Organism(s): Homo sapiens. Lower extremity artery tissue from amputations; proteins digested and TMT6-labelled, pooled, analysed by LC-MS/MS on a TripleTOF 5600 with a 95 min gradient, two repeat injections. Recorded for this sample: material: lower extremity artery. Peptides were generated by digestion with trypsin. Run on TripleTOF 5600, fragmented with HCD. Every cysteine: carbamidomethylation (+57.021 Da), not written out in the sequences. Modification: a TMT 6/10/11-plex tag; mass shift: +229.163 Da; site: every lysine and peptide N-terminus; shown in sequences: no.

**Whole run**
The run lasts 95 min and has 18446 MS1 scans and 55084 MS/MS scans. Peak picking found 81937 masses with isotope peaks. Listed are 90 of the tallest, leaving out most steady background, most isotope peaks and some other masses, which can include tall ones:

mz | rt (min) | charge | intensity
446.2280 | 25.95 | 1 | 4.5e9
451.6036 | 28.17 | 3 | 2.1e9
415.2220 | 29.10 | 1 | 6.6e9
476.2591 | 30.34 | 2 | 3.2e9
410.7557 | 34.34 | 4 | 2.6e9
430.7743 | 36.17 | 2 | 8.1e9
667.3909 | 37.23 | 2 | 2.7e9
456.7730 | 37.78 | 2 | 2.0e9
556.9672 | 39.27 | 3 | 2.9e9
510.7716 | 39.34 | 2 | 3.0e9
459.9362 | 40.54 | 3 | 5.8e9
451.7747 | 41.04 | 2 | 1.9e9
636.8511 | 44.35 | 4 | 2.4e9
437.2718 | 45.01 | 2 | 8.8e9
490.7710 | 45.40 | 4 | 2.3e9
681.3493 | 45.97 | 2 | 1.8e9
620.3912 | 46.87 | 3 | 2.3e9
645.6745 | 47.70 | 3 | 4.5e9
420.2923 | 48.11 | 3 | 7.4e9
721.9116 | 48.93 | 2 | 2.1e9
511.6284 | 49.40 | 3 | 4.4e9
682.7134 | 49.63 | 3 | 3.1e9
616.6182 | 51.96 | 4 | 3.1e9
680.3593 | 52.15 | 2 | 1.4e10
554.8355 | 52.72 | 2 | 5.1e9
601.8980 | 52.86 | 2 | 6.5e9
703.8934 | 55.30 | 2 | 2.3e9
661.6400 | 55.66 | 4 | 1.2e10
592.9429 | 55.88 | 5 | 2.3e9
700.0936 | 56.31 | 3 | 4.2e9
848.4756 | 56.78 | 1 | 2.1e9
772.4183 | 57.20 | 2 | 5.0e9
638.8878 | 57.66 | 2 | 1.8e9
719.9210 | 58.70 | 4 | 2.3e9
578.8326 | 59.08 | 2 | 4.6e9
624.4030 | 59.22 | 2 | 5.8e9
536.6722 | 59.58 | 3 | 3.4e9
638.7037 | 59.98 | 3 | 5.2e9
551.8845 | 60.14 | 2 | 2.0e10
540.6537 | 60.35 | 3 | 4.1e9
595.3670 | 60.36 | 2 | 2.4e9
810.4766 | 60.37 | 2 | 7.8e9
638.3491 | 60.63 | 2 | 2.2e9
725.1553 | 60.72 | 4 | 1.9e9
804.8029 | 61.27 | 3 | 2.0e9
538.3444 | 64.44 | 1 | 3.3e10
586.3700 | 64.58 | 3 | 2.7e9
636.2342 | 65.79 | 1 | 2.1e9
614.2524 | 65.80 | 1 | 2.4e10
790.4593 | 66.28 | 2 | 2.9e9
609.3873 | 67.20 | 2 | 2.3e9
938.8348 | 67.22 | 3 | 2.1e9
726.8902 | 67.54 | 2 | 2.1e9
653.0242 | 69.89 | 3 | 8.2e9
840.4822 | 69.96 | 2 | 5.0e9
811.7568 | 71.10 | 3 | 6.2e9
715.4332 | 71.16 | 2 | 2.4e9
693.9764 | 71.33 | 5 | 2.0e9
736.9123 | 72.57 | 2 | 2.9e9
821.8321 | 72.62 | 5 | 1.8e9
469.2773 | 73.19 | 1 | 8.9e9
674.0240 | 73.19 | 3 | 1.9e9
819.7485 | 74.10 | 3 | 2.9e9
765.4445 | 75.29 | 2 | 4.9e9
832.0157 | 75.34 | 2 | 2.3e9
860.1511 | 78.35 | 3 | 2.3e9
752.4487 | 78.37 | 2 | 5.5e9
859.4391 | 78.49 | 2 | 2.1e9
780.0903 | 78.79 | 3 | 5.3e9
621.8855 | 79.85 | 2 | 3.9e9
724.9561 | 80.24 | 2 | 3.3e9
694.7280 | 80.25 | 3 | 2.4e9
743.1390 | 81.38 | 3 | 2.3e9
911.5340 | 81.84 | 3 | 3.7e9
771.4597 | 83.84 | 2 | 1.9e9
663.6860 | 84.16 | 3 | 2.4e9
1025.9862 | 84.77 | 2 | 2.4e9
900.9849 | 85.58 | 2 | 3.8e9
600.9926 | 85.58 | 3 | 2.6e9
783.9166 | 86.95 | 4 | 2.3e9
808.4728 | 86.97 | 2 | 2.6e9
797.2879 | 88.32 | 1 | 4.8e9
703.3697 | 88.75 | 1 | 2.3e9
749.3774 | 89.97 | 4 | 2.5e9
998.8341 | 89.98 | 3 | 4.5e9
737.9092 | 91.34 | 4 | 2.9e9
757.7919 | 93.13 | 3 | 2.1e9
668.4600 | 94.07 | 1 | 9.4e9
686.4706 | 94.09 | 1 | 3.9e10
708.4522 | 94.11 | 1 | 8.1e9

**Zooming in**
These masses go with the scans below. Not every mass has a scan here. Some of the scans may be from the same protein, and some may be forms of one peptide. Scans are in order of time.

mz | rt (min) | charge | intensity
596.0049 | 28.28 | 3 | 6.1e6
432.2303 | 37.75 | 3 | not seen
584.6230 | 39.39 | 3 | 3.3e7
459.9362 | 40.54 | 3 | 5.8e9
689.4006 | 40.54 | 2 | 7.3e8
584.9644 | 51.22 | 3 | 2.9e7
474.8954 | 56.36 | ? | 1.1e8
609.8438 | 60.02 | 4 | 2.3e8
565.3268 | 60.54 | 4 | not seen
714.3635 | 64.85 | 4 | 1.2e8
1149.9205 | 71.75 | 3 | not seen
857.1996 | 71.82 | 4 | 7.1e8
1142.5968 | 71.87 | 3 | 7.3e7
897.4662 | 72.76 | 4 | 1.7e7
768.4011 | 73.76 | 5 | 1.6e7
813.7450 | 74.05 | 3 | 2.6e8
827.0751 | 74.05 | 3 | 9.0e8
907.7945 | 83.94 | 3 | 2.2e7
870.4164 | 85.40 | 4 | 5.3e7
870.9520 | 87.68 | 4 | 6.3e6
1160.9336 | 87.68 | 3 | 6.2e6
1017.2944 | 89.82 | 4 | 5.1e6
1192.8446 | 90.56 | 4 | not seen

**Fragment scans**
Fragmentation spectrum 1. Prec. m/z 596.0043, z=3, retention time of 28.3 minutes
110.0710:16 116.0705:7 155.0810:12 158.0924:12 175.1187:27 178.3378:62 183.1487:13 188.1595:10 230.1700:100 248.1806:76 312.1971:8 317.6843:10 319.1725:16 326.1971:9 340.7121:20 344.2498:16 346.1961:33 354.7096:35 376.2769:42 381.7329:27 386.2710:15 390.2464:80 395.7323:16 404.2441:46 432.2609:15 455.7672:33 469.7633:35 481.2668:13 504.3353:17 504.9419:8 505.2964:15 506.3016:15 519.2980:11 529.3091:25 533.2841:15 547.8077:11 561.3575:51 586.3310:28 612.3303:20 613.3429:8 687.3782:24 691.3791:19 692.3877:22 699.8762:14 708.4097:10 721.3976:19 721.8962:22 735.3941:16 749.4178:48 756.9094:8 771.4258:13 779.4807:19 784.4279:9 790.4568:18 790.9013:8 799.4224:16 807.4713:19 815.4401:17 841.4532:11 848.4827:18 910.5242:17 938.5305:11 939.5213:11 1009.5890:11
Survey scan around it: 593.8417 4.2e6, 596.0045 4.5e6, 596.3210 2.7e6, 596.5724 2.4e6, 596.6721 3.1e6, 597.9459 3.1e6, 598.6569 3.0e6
What each peak is: 110.0710 = immonium H, 230.1700 = cleaved tag, 317.6843 = b3-NH3++, 326.1971 = b3++, 346.1961 = b4-NH3++, 354.7096 = b4++, 376.2769 = y1+, 386.2710 = b1+, 395.7323 = b5-NH3++, 404.2441 = b5++, 469.7633 = b6++, 504.3353 = y2+, 506.3016 = b2-NH3+, 519.2980 = b7++, 547.8077 = b8++, 561.3575 = y3+, 691.3791 = b4-NH3+, 692.3877 = y4+, 708.4097 = b4+, 749.4178 = y5+, 779.4807 = a5+, 790.4568 = b5-NH3+, 807.4713 = b5+, 848.4827 = y6+, 910.5242 = a6+, 938.5305 = b6+
Best match: RHQGVMVGMGQK, 99%
Protein: Actin, aortic smooth muscle (ACTA2, P62736) (or a close relative)

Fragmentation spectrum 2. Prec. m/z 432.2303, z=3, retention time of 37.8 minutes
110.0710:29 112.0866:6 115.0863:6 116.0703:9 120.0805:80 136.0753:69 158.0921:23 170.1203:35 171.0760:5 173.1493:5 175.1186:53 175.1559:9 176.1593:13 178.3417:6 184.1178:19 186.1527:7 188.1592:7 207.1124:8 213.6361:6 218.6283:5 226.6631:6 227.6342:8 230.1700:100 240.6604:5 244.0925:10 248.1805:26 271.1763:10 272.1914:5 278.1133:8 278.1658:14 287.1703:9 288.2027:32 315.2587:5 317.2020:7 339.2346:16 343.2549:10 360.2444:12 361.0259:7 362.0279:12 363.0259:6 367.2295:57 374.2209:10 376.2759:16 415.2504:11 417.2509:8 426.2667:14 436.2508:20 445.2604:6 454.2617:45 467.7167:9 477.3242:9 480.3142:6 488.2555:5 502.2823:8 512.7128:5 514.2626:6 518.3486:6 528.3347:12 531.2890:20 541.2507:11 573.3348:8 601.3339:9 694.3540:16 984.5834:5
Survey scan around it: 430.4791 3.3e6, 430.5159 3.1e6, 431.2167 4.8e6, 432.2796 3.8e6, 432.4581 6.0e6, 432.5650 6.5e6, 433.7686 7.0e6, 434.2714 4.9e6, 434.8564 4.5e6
What each peak is: 110.0710 = immonium H, 112.0866 = immonium R-NH3, 120.0805 = immonium F, 136.0753 = immonium Y, 158.0921 = y1-NH3+, 175.1186 = y1+, 184.1178 = b1++, 218.6283 = b2-H2O++, 227.6342 = b2++, 230.1700 = cleaved tag, 244.0925 = internal NE, 271.1763 = y2-NH3+, 278.1133 = internal YN, 288.2027 = y2+, 339.2346 = a1+, 367.2295 = b1+, 417.2509 = y3+, 426.2667 = a2+, 436.2508 = b2-H2O+, 454.2617 = b2+, 514.2626 = y4-NH3+, 531.2890 = y4+, 573.3348 = a3+, 601.3339 = b3+, 694.3540 = y5+
Best match: HSFYNELR, 99%
Protein: Actin, aortic smooth muscle (ACTA2, P62736) (or a close relative)

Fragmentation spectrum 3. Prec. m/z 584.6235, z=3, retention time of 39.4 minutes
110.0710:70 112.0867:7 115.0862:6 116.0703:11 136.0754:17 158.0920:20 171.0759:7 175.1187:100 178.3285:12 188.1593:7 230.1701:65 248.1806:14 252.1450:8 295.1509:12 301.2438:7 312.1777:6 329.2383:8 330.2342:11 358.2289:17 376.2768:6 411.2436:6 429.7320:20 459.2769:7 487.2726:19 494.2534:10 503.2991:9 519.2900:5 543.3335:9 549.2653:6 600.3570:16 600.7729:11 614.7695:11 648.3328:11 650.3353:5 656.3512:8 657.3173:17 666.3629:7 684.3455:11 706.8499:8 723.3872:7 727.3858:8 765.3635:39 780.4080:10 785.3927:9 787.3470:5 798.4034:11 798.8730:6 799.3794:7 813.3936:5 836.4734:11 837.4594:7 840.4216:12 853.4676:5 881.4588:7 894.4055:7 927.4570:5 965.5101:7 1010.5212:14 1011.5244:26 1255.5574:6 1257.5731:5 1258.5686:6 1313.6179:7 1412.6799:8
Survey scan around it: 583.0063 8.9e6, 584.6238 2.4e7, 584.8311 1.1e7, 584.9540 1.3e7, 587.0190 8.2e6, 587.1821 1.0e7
What each peak is: 110.0710 = immonium H, 112.0867 = immonium R-NH3, 136.0754 = immonium Y, 158.0920 = y1-NH3+, 175.1187 = y1+, 230.1701 = cleaved tag, 295.1509 = y2-NH3+, 312.1777 = y2+, 330.2342 = a1+, 358.2289 = b1+, 411.2436 = y3+, 459.2769 = a2+, 487.2726 = b2+, 650.3353 = b3+, 787.3470 = b4+, 836.4734 = y8+, 965.5101 = y9+
Best match: QEYDEAGPSIVHR plus a sodium ion in place of a proton (+21.982 Da), site not determined, 90%
Protein: Actin, aortic smooth muscle (ACTA2, P62736) (or a close relative)

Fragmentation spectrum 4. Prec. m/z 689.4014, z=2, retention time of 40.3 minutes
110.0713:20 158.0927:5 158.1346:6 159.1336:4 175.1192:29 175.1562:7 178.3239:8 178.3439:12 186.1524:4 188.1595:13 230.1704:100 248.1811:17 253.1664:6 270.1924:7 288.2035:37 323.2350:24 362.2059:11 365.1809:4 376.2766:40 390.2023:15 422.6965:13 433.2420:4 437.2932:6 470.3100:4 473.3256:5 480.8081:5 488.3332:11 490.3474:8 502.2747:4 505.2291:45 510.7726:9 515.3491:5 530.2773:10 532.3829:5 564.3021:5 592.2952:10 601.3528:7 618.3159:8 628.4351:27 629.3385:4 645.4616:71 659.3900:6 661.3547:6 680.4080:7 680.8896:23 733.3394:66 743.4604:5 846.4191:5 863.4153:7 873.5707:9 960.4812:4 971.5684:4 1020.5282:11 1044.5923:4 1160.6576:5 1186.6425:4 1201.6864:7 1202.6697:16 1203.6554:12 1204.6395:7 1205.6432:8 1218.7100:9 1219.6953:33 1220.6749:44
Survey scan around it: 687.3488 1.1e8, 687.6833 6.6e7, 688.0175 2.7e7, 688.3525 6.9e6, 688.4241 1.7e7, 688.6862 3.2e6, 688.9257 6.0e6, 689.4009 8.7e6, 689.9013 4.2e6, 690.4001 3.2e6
What each peak is: 230.1704 = cleaved tag, 362.2059 = a1+, 376.2766 = y1+, 390.2023 = b1+, 437.2932 = y5++, 505.2291 = b2+, 515.3491 = y2-NH3+, 532.3829 = y2+, 618.3159 = b3+, 628.4351 = y3-NH3+, 645.4616 = y3+, 680.4080 = parent-H2O++, 680.8896 = parent-NH3++, 733.3394 = b4+, 743.4604 = y4-NH3+, 846.4191 = b5+, 873.5707 = y5+, 971.5684 = y6-NH3+
Best match: CDIDIRK, 99%
Protein: Actin, aortic smooth muscle (ACTA2, P62736) (or a close relative)

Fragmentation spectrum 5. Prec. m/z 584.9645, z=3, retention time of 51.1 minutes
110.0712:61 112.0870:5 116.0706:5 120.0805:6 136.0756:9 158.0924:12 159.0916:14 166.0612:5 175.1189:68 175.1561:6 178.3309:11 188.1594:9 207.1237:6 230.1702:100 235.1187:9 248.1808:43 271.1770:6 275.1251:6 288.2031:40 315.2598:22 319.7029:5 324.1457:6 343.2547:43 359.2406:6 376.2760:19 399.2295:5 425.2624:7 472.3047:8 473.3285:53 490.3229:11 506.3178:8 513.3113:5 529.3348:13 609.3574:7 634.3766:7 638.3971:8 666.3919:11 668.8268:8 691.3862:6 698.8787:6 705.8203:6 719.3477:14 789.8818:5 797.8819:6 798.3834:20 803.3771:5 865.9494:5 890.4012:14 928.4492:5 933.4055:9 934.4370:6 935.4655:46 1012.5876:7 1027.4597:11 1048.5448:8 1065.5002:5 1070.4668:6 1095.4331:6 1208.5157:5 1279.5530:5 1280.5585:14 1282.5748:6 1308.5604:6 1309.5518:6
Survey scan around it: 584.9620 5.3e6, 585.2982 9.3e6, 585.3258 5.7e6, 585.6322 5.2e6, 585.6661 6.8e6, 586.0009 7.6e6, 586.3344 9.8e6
What each peak is: -
Best match: no confident match

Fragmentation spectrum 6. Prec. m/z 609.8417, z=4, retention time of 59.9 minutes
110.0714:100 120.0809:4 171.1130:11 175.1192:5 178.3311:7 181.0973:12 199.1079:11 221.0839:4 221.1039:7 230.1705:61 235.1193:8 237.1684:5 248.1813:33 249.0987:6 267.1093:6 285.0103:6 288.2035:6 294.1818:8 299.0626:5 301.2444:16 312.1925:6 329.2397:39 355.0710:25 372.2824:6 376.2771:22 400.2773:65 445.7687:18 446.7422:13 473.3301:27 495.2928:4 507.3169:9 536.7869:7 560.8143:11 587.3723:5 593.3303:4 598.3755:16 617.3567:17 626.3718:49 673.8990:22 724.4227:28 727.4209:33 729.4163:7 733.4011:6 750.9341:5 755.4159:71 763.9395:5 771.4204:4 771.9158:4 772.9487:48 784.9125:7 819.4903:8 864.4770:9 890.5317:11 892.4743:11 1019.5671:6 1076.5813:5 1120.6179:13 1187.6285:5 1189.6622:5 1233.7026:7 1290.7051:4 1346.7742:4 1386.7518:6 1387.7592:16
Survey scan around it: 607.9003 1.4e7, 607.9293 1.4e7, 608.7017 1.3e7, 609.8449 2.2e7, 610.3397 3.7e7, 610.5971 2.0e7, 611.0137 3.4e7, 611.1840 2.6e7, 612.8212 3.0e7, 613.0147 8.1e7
What each peak is: -
Best match: none found

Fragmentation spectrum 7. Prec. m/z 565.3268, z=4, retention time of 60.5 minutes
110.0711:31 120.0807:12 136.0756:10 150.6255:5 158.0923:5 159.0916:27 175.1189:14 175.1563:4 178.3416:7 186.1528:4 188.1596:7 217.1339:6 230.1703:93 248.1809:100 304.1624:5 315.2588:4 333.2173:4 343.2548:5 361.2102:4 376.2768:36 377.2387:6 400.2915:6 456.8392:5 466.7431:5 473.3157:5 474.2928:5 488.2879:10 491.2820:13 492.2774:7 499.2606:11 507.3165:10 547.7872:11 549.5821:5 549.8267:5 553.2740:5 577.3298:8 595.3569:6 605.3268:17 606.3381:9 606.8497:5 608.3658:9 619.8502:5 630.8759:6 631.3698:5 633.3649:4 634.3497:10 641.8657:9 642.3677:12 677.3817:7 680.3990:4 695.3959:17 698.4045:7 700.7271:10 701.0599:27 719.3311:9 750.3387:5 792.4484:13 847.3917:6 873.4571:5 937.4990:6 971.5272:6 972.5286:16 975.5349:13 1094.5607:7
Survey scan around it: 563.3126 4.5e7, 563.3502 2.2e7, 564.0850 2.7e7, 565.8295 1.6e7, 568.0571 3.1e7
What each peak is: 230.1703 = cleaved tag, 333.2173 = a1+, 361.2102 = b1+, 376.2768 = y1+, 507.3165 = y2+, 606.3381 = b6++, 608.3658 = y3+, 631.3698 = y10++, 633.3649 = y13+++, 641.8657 = b7++, 642.3677 = b7++ isotope, 677.3817 = y4-H2O+, 695.3959 = y4+, 698.4045 = b8++, 792.4484 = y5+
Best match: MQKEITALAPSTMK and a sodium ion in place of a proton (+21.982 Da), position not fixed by the fragments, 90%
Protein: Actin, aortic smooth muscle (ACTA2, P62736) (or a close relative)

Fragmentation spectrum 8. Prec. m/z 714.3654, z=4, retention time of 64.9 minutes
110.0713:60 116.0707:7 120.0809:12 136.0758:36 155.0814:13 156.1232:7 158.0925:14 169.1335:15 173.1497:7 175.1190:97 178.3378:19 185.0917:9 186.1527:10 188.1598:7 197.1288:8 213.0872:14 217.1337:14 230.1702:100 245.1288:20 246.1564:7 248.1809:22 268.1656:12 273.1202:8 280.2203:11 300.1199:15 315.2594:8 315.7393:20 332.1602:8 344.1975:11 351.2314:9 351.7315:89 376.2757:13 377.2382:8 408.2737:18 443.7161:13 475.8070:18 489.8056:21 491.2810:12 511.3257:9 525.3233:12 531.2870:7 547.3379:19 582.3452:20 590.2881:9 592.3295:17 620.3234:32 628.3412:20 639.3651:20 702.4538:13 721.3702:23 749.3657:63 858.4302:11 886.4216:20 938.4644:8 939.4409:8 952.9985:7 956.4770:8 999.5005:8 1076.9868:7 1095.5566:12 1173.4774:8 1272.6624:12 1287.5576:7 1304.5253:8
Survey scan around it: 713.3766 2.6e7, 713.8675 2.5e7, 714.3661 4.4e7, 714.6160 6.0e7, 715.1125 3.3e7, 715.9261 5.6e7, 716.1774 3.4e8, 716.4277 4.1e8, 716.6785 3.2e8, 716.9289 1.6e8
What each peak is: -
Best match: unidentified

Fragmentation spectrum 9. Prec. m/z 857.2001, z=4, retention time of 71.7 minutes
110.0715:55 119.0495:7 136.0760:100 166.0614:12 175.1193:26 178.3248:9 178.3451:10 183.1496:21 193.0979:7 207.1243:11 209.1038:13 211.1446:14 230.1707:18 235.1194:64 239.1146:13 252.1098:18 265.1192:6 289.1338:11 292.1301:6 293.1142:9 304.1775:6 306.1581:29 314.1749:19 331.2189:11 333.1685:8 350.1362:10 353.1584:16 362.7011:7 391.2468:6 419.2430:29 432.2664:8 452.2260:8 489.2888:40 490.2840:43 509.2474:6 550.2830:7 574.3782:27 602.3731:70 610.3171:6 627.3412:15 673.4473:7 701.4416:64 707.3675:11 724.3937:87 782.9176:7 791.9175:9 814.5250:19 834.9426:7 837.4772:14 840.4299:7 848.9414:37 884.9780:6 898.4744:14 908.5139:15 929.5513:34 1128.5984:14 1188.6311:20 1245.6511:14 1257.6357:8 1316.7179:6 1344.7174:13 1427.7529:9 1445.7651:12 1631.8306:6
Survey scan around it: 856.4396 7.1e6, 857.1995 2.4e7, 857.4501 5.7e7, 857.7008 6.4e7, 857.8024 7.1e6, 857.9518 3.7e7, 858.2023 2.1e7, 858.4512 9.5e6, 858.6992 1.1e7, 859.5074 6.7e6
What each peak is: 110.0715 = immonium H, 136.0760 = immonium Y, 175.1193 = y1+, 183.1496 = internal PI-CO, 207.1243 = internal PH-CO, 209.1038 = internal HA, 211.1446 = internal PI, 230.1707 = cleaved tag, 235.1194 = internal PH, 239.1146 = internal TH, 252.1098 = internal HN, 265.1192 = internal YE-CO, 289.1338 = y2-NH3+, 292.1301 = internal GYA, 293.1142 = internal YE, 306.1581 = y2+, 314.1749 = y5++, 331.2189 = b1+, 350.1362 = internal YEG, 353.1584 = internal THN, 362.7011 = y6++, 419.2430 = y3+, 432.2664 = b2+, 452.2260 = internal VTHN, 489.2888 = b3+, 490.2840 = y4+, 550.2830 = internal PHAIM, 574.3782 = a4+, 602.3731 = b4+, 610.3171 = y5-NH3+, 627.3412 = y5+, 673.4473 = a5+, 701.4416 = b5+, 707.3675 = y6-NH3+, 724.3937 = y6+, 782.9176 = b14-H2O++, 791.9175 = b14++, 814.5250 = b6+, 837.4772 = y7+, 840.4299 = b15-NH3++, 848.9414 = b15++, 898.4744 = b16++, 908.5139 = y8+, 929.5513 = b7+, 1128.5984 = y10+, 1188.6311 = b10+, 1245.6511 = b11+, 1257.6357 = y11+, 1344.7174 = b12+, 1427.7529 = b13-H2O+, 1445.7651 = b13+
Best match: TTGIVLDSGDGVTHNVPIYEGYALPHAIMR, 99%
Protein: Actin, aortic smooth muscle (ACTA2, P62736) (or a close relative)

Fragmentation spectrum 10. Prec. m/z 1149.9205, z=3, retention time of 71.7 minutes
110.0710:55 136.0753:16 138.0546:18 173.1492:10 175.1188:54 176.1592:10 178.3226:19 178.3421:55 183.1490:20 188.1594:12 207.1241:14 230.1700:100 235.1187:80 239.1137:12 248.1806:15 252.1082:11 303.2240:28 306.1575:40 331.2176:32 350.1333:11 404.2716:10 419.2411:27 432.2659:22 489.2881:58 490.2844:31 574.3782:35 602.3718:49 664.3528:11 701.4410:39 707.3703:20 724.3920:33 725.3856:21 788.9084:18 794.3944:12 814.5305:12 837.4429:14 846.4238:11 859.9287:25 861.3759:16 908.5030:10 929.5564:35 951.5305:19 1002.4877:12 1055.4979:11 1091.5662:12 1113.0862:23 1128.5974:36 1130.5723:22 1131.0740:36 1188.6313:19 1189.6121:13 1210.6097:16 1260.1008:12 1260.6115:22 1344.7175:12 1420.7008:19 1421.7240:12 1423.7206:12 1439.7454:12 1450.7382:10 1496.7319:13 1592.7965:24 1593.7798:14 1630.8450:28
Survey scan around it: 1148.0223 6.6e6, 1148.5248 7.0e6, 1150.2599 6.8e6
What each peak is: -
Best match: unassigned

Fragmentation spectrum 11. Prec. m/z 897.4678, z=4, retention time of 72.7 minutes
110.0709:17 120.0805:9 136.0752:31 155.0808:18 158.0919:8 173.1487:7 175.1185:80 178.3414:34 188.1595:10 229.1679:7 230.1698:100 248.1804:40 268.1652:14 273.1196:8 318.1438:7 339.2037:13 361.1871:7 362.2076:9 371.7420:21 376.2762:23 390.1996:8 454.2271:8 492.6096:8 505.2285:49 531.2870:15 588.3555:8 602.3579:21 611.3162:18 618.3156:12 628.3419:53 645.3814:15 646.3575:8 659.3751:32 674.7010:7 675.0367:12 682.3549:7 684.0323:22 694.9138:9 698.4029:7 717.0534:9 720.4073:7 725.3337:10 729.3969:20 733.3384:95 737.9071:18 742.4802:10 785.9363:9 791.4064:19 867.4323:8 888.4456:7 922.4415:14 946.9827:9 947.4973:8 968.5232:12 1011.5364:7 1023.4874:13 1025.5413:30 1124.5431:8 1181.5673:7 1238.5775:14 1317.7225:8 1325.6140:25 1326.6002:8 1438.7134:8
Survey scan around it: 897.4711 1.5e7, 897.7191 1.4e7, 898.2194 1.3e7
Relative to scan 4, the neutral mass is about 2209.05 Da heavier. Shared peaks include scan 4's b1+, b2+, b3+ and b4+.
What each peak is: 136.0752 = immonium Y, 155.0808 = internal PG, 158.0919 = y1-NH3+, 175.1185 = y1+, 230.1698 = cleaved tag, 268.1652 = internal PGI, 273.1196 = y2-NH3+, 318.1438 = internal YPG, 339.2037 = internal PGIA, 361.1871 = y3+, 362.2076 = a1+, 390.1996 = b1+, 454.2271 = internal PGIAD, 505.2285 = b2+, 531.2870 = y5+, 611.3162 = y6-NH3+, 618.3156 = b3+, 628.3419 = y6+, 684.0323 = b13+++, 717.0534 = b14+++, 729.3969 = b8-NH3++, 733.3384 = b4+, 737.9071 = b8++, 742.4802 = internal DIRK, 785.9363 = b9-NH3++, 791.4064 = y7+, 922.4415 = y8+, 968.5232 = b12++, 1023.4874 = y9+, 1025.5413 = b13++, 1124.5431 = y10+, 1181.5673 = y11+, 1238.5775 = y12+, 1325.6140 = y13+, 1438.7134 = y14+
Best match: CDIDIRKDLYANNVLSGGTTMYPGIADR, 99%
Protein: Actin, aortic smooth muscle (ACTA2, P62736) (or a close relative)

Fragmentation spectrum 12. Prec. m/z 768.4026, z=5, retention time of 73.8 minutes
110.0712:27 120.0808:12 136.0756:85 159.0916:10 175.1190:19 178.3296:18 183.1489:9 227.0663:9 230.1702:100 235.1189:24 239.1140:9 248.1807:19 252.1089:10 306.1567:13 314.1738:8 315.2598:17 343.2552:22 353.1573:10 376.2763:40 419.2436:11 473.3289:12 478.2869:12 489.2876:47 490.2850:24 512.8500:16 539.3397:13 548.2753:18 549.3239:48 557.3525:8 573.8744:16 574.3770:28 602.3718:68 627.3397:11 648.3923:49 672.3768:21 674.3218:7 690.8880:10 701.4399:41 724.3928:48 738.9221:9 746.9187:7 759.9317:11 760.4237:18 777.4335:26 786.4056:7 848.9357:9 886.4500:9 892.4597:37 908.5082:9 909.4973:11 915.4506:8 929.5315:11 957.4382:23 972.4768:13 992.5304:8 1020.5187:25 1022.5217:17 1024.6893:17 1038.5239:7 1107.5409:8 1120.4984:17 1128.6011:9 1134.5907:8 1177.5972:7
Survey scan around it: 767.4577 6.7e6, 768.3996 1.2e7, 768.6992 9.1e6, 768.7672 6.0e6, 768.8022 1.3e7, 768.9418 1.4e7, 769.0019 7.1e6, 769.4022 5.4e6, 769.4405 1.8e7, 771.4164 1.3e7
Against scan 9, the neutral mass is about 412.21 Da heavier. The peaks in common include that scan's b3+, b4+, b5+ and b15++.
What each peak is: 110.0712 = immonium H, 136.0756 = immonium Y, 230.1702 = cleaved tag, 306.1567 = internal PHA, 353.1573 = internal THN, 419.2436 = internal ALPH, 489.2876 = b3+, 574.3770 = a4+, 602.3718 = b4+, 701.4399 = b5+, 848.9357 = b15++, 1128.6011 = y20++
Best match: TTGIVLDSGDGVTHNVPIYEGYALPHAIMRLDLA, 55% / something unlisted, 45%
Protein: Actin, aortic smooth muscle (ACTA2, P62736) (or a close relative), if the peptide is right

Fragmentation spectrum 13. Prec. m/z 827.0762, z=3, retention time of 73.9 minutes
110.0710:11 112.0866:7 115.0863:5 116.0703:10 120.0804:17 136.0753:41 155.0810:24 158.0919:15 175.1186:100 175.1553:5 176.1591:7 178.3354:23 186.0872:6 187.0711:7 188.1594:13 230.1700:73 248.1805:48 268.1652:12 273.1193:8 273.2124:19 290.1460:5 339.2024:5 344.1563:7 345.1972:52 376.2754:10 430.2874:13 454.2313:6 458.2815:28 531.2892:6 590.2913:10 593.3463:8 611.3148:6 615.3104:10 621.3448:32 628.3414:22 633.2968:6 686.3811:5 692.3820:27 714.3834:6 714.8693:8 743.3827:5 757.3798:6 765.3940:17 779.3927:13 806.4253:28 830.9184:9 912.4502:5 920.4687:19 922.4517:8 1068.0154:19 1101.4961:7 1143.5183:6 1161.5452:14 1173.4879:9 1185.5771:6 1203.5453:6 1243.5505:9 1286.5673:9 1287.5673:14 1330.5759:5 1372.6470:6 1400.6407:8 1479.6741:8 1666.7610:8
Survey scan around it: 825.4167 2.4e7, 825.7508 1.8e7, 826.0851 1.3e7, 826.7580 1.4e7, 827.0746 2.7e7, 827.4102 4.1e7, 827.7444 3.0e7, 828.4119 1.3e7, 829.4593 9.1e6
What each peak is: -
Best match: unidentified

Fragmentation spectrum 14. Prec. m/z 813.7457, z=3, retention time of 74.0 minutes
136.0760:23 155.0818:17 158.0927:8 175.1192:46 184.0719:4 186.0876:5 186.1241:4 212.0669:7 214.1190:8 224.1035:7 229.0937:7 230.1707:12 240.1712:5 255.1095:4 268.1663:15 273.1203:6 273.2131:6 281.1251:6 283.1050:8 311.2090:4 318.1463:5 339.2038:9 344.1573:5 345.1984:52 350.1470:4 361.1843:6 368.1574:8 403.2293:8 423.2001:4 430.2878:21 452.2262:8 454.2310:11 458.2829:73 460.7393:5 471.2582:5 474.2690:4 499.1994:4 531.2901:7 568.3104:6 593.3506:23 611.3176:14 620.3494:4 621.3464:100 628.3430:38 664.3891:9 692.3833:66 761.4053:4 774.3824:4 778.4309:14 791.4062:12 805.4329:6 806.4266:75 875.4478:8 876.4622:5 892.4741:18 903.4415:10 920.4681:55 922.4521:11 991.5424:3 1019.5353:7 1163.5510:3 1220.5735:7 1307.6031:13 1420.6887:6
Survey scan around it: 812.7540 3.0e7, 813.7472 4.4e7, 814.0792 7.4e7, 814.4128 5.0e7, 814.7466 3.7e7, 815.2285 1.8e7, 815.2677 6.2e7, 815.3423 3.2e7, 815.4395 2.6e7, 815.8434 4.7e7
What each peak is: 136.0760 = immonium Y, 155.0818 = internal PG, 158.0927 = y1-NH3+, 175.1192 = y1+, 186.0876 = internal AN, 186.1241 = internal NV-CO, 214.1190 = internal NV, 229.0937 = internal NN, 230.1707 = cleaved tag, 268.1663 = internal PGI, 273.1203 = y2-NH3+, 318.1463 = internal YPG, 339.2038 = internal PGIA, 344.1573 = y3-NH3+, 345.1984 = b1+, 361.1843 = y3+, 430.2878 = a2+, 454.2310 = internal PGIAD, 458.2829 = b2+, 474.2690 = y4+, 531.2901 = y5+, 593.3506 = a3+, 611.3176 = y6-NH3+, 621.3464 = b3+, 628.3430 = y6+, 664.3891 = a4+, 692.3833 = b4+, 774.3824 = y7-NH3+, 778.4309 = a5+, 791.4062 = y7+, 806.4266 = b5+, 892.4741 = a6+, 903.4415 = b6-NH3+, 920.4681 = b6+, 922.4521 = y8+, 991.5424 = a7+, 1019.5353 = b7+, 1163.5510 = y11+, 1220.5735 = y12+, 1307.6031 = y13+, 1420.6887 = y14+
Best match: DLYANNVLSGGT[Dehydrated]TMYPGIADR, 40% / DLYANNVLSGGTT[Dehydrated]MYPGIADR, 40% / something unlisted, 20%
These differ only in where the modification sits.
Protein: Actin, aortic smooth muscle (ACTA2, P62736) (or a close relative)

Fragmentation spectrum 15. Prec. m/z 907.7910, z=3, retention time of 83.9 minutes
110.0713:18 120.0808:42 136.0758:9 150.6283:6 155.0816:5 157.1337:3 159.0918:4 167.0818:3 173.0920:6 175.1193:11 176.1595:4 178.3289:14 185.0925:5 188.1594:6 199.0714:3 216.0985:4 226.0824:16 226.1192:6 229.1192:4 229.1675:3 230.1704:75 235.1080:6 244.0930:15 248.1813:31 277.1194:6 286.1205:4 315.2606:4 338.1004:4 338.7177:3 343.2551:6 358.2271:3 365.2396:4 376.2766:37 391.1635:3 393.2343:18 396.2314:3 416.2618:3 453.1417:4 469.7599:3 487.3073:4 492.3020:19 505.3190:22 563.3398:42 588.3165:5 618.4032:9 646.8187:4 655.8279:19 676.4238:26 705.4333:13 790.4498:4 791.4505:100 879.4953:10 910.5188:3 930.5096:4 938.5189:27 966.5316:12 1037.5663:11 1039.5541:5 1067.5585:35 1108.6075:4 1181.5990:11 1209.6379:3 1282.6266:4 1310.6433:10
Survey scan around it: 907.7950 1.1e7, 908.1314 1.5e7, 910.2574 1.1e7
What each peak is: 120.0808 = immonium F, 136.0758 = immonium Y, 155.0816 = internal AT-H2O, 173.0920 = internal AT, 216.0985 = internal EN-CO, 226.0824 = internal EN-H2O, 229.1192 = internal LD, 230.1704 = cleaved tag, 244.0930 = internal EN, 277.1194 = internal FE, 365.2396 = a1+, 376.2766 = y1+, 391.1635 = internal FEN, 393.2343 = b1+, 487.3073 = y2-H2O+, 492.3020 = b2+, 505.3190 = y2+, 563.3398 = b3+, 618.4032 = y3+, 676.4238 = b4+, 705.4333 = y4+, 791.4505 = b5+, 879.4953 = y6+, 910.5188 = a6+, 938.5189 = b6+, 966.5316 = y7+, 1037.5663 = y8+, 1067.5585 = b7+, 1108.6075 = y9+, 1181.5990 = b8+, 1310.6433 = b9+
Best match: YVALDFENEMATAASSSSLEK, 99%
Protein: Actin, aortic smooth muscle (ACTA2, P62736) (or a close relative)

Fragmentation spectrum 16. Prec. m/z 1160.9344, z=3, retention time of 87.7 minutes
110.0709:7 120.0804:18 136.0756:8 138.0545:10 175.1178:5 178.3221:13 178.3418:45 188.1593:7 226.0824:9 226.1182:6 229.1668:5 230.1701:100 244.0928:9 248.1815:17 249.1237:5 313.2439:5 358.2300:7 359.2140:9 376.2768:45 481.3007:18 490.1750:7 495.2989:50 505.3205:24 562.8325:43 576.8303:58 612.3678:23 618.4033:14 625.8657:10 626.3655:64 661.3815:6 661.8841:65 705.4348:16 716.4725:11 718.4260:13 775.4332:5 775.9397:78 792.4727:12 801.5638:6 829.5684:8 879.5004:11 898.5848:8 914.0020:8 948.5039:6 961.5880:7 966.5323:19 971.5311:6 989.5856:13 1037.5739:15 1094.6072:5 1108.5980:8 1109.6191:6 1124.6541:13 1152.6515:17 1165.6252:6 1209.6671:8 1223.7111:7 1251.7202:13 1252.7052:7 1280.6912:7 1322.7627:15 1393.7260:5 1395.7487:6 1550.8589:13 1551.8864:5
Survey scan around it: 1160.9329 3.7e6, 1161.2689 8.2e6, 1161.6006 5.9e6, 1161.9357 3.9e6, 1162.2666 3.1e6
Compared with scan 15, this peptide measures about 759.43 Da heavier. Shared peaks include that scan's y1+, y2+, y3+, y4+, y6+, y7+, y8+ and y9+. Moved by the same mass: scan 15's b1+ to 1152.6515 (b5+ here), b2+ to 1251.7202 (b6+ here), b3+ to 1322.7627 (b7+ here), b5+ to 1550.8589 (b9+ here).
What each peak is: 120.0804 = immonium F, 136.0756 = immonium Y, 226.0824 = internal EN-H2O, 230.1701 = cleaved tag, 244.0928 = internal EN, 359.2140 = b1+, 376.2768 = y1+, 495.2989 = b4++, 505.3205 = y2+, 576.8303 = b5++, 618.4033 = y3+, 626.3655 = b6++, 661.8841 = b7++, 705.4348 = y4+, 716.4725 = b2+, 718.4260 = b8++, 775.9397 = b9++, 792.4727 = y5+, 801.5638 = a3+, 879.5004 = y6+, 914.0020 = b11++, 961.5880 = a4+, 966.5323 = y7+, 989.5856 = b4+, 1037.5739 = y8+, 1108.5980 = y9+, 1124.6541 = a5+, 1152.6515 = b5+, 1209.6671 = y10+, 1251.7202 = b6+, 1280.6912 = y11+, 1322.7627 = b7+, 1393.7260 = y12-H2O+, 1550.8589 = b9+
Best match: EKLCYVALDFENEMATAASSSSLEK, 99%
Protein: Actin, aortic smooth muscle (ACTA2, P62736) (or a close relative)

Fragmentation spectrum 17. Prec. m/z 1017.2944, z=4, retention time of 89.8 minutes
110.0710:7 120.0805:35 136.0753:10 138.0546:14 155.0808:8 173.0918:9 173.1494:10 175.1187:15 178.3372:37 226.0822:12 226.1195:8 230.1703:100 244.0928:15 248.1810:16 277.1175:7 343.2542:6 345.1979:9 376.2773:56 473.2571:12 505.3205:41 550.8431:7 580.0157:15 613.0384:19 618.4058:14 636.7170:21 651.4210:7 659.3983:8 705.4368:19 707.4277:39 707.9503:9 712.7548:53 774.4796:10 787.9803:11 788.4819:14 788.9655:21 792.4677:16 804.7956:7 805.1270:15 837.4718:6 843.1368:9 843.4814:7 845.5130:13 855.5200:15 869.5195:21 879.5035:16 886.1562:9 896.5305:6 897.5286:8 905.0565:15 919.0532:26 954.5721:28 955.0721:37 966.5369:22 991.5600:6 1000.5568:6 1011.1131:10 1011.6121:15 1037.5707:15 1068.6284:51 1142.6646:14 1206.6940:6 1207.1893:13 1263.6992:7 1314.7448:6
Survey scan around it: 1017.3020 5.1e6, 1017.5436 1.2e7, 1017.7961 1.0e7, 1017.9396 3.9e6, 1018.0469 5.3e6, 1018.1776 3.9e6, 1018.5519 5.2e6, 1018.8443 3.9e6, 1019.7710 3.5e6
Compared with scan 16, this peptide measures about 585.37 Da heavier. Shared peaks include that scan's y1+, y2+, y3+, y4+, y5+, y6+, y7+ and y8+. Shifted by that mass, divided by the ion's charge: that scan's b4++ to 787.9803 (b7++ here), b5++ to 869.5195 (b8++ here), b6++ to 919.0532 (b9++ here), b7++ to 954.5721 (b10++ here), b8++ to 1011.1131 (b11++ here).
What each peak is: 120.0805 = immonium F, 136.0753 = immonium Y, 155.0808 = internal AT-H2O, 173.0918 = internal AT, 226.0822 = internal EN-H2O, 230.1703 = cleaved tag, 244.0928 = internal EN, 277.1175 = internal FE, 345.1979 = b1+, 376.2773 = y1+, 505.3205 = y2+, 580.0157 = b8+++, 613.0384 = b9+++, 618.4058 = y3+, 636.7170 = b10+++, 651.4210 = b5++, 705.4368 = y4+, 712.7548 = b12+++, 787.9803 = b7++, 788.4819 = b7++ isotope, 792.4677 = y5+, 804.7956 = b14+++, 805.1270 = b14+++ isotope, 869.5195 = b8++, 879.5035 = y6+, 919.0532 = b9++, 954.5721 = b10++, 955.0721 = b10++ isotope, 966.5369 = y7+, 1011.1131 = b11++, 1011.6121 = b11++ isotope, 1037.5707 = y8+, 1068.6284 = b12++, 1206.6940 = b14++, 1207.1893 = b14++ isotope, 1263.6992 = b15++
Best match: DIKEKLCYVALDFENEMATAASSSSLEK, 99%
Protein: Actin, aortic smooth muscle (ACTA2, P62736) (or a close relative)

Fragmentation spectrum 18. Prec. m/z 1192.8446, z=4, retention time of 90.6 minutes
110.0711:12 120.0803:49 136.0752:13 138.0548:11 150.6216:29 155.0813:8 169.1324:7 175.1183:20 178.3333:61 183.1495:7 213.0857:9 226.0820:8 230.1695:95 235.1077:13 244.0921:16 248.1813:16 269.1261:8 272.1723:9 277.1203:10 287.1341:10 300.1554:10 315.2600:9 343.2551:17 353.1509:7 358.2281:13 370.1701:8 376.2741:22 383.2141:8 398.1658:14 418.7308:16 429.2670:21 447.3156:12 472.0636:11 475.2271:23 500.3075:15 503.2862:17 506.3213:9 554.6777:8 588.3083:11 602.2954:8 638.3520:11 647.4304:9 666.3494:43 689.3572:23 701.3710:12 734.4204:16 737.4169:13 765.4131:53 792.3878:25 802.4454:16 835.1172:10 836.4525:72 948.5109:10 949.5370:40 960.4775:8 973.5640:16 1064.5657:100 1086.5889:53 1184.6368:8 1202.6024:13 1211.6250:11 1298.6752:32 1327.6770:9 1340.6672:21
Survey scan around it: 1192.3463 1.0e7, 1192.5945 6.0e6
What each peak is: 120.0803 = immonium F, 136.0752 = immonium Y, 175.1183 = y1+, 213.0857 = internal PD, 226.0820 = internal EN-H2O, 230.1695 = cleaved tag, 244.0921 = internal EN, 277.1203 = internal FE, 287.1341 = y2-NH3+, 300.1554 = internal ALD, 315.2600 = a1+, 343.2551 = b1+, 398.1658 = internal PDGQ, 475.2271 = y4+, 503.2862 = b2+, 588.3083 = y5+, 638.3520 = a3+, 666.3494 = b3+, 689.3572 = y6+, 737.4169 = a4+, 765.4131 = b4+, 802.4454 = y7+, 836.4525 = b5+, 949.5370 = b6+, 1064.5657 = b7+, 1086.5889 = y10+, 1211.6250 = b8+, 1298.6752 = y12+, 1340.6672 = b9+
Best match: LCYVALDFENEMATAASSSSLEKSYELPDGQVITIGNER as its M+2 isotope, 80% / LCYVALDFEN[Deamidated]EMATAASSSSLEKSYELPDGQVITIGNER as its M+1 isotope, 5%
A deamidated peptide is hard to tell from a heavier isotope of the unmodified one.
Protein: Actin, aortic smooth muscle (ACTA2, P62736) (or a close relative)

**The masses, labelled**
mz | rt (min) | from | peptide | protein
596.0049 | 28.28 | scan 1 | RHQGVMVGMGQK | ACTA2 (or a close relative)
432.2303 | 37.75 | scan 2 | HSFYNELR | ACTA2 (or a close relative)
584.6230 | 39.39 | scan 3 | QEYDEAGPSIVHR with a sodium ion in place of a proton (+21.982 Da); the site is not settled | ACTA2 (or a close relative)
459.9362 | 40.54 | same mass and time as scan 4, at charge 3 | CDIDIRK | ACTA2 (or a close relative)
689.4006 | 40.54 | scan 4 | CDIDIRK | ACTA2 (or a close relative)
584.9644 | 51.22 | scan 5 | not assigned | -
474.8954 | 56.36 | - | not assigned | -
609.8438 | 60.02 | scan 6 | not assigned | -
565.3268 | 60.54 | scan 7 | MQKEITALAPSTMK with a sodium ion in place of a proton (+21.982 Da) (unlocalised) | ACTA2 (or a close relative)
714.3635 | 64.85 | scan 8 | not assigned | -
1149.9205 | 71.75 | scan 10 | not assigned | -
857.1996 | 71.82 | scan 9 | TTGIVLDSGDGVTHNVPIYEGYALPHAIMR | ACTA2 (or a close relative)
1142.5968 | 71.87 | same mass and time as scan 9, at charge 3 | TTGIVLDSGDGVTHNVPIYEGYALPHAIMR | ACTA2 (or a close relative)
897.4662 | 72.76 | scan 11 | CDIDIRKDLYANNVLSGGTTMYPGIADR | ACTA2 (or a close relative)
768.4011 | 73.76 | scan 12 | TTGIVLDSGDGVTHNVPIYEGYALPHAIMRLDLA (uncertain) | ACTA2 (or a close relative), if the peptide is right
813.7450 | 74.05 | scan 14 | DLYANNVLSGGT[Dehydrated]TMYPGIADR (site uncertain) | ACTA2 (or a close relative)
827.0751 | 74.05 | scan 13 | not assigned | -
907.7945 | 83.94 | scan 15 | YVALDFENEMATAASSSSLEK | ACTA2 (or a close relative)
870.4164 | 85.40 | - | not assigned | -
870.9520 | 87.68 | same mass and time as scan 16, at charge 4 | EKLCYVALDFENEMATAASSSSLEK | ACTA2 (or a close relative)
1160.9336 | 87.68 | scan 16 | EKLCYVALDFENEMATAASSSSLEK | ACTA2 (or a close relative)
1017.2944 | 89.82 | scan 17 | DIKEKLCYVALDFENEMATAASSSSLEK | ACTA2 (or a close relative)
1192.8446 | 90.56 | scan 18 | LCYVALDFENEMATAASSSSLEKSYELPDGQVITIGNER as its M+2 isotope (uncertain) | ACTA2 (or a close relative)

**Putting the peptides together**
- Scans 1, 2, 3, 4, 7, 9, 11, 14, 15, 16, 17 and 18: 12 peptides of Actin, aortic smooth muscle (ACTA2, P62736). These scans cover residues 41-52, 90-97, 150-179, 213-256, 287-328 and 362-374 of its 377 residues. Each could also come from a close relative. Scan 12 may belong here too.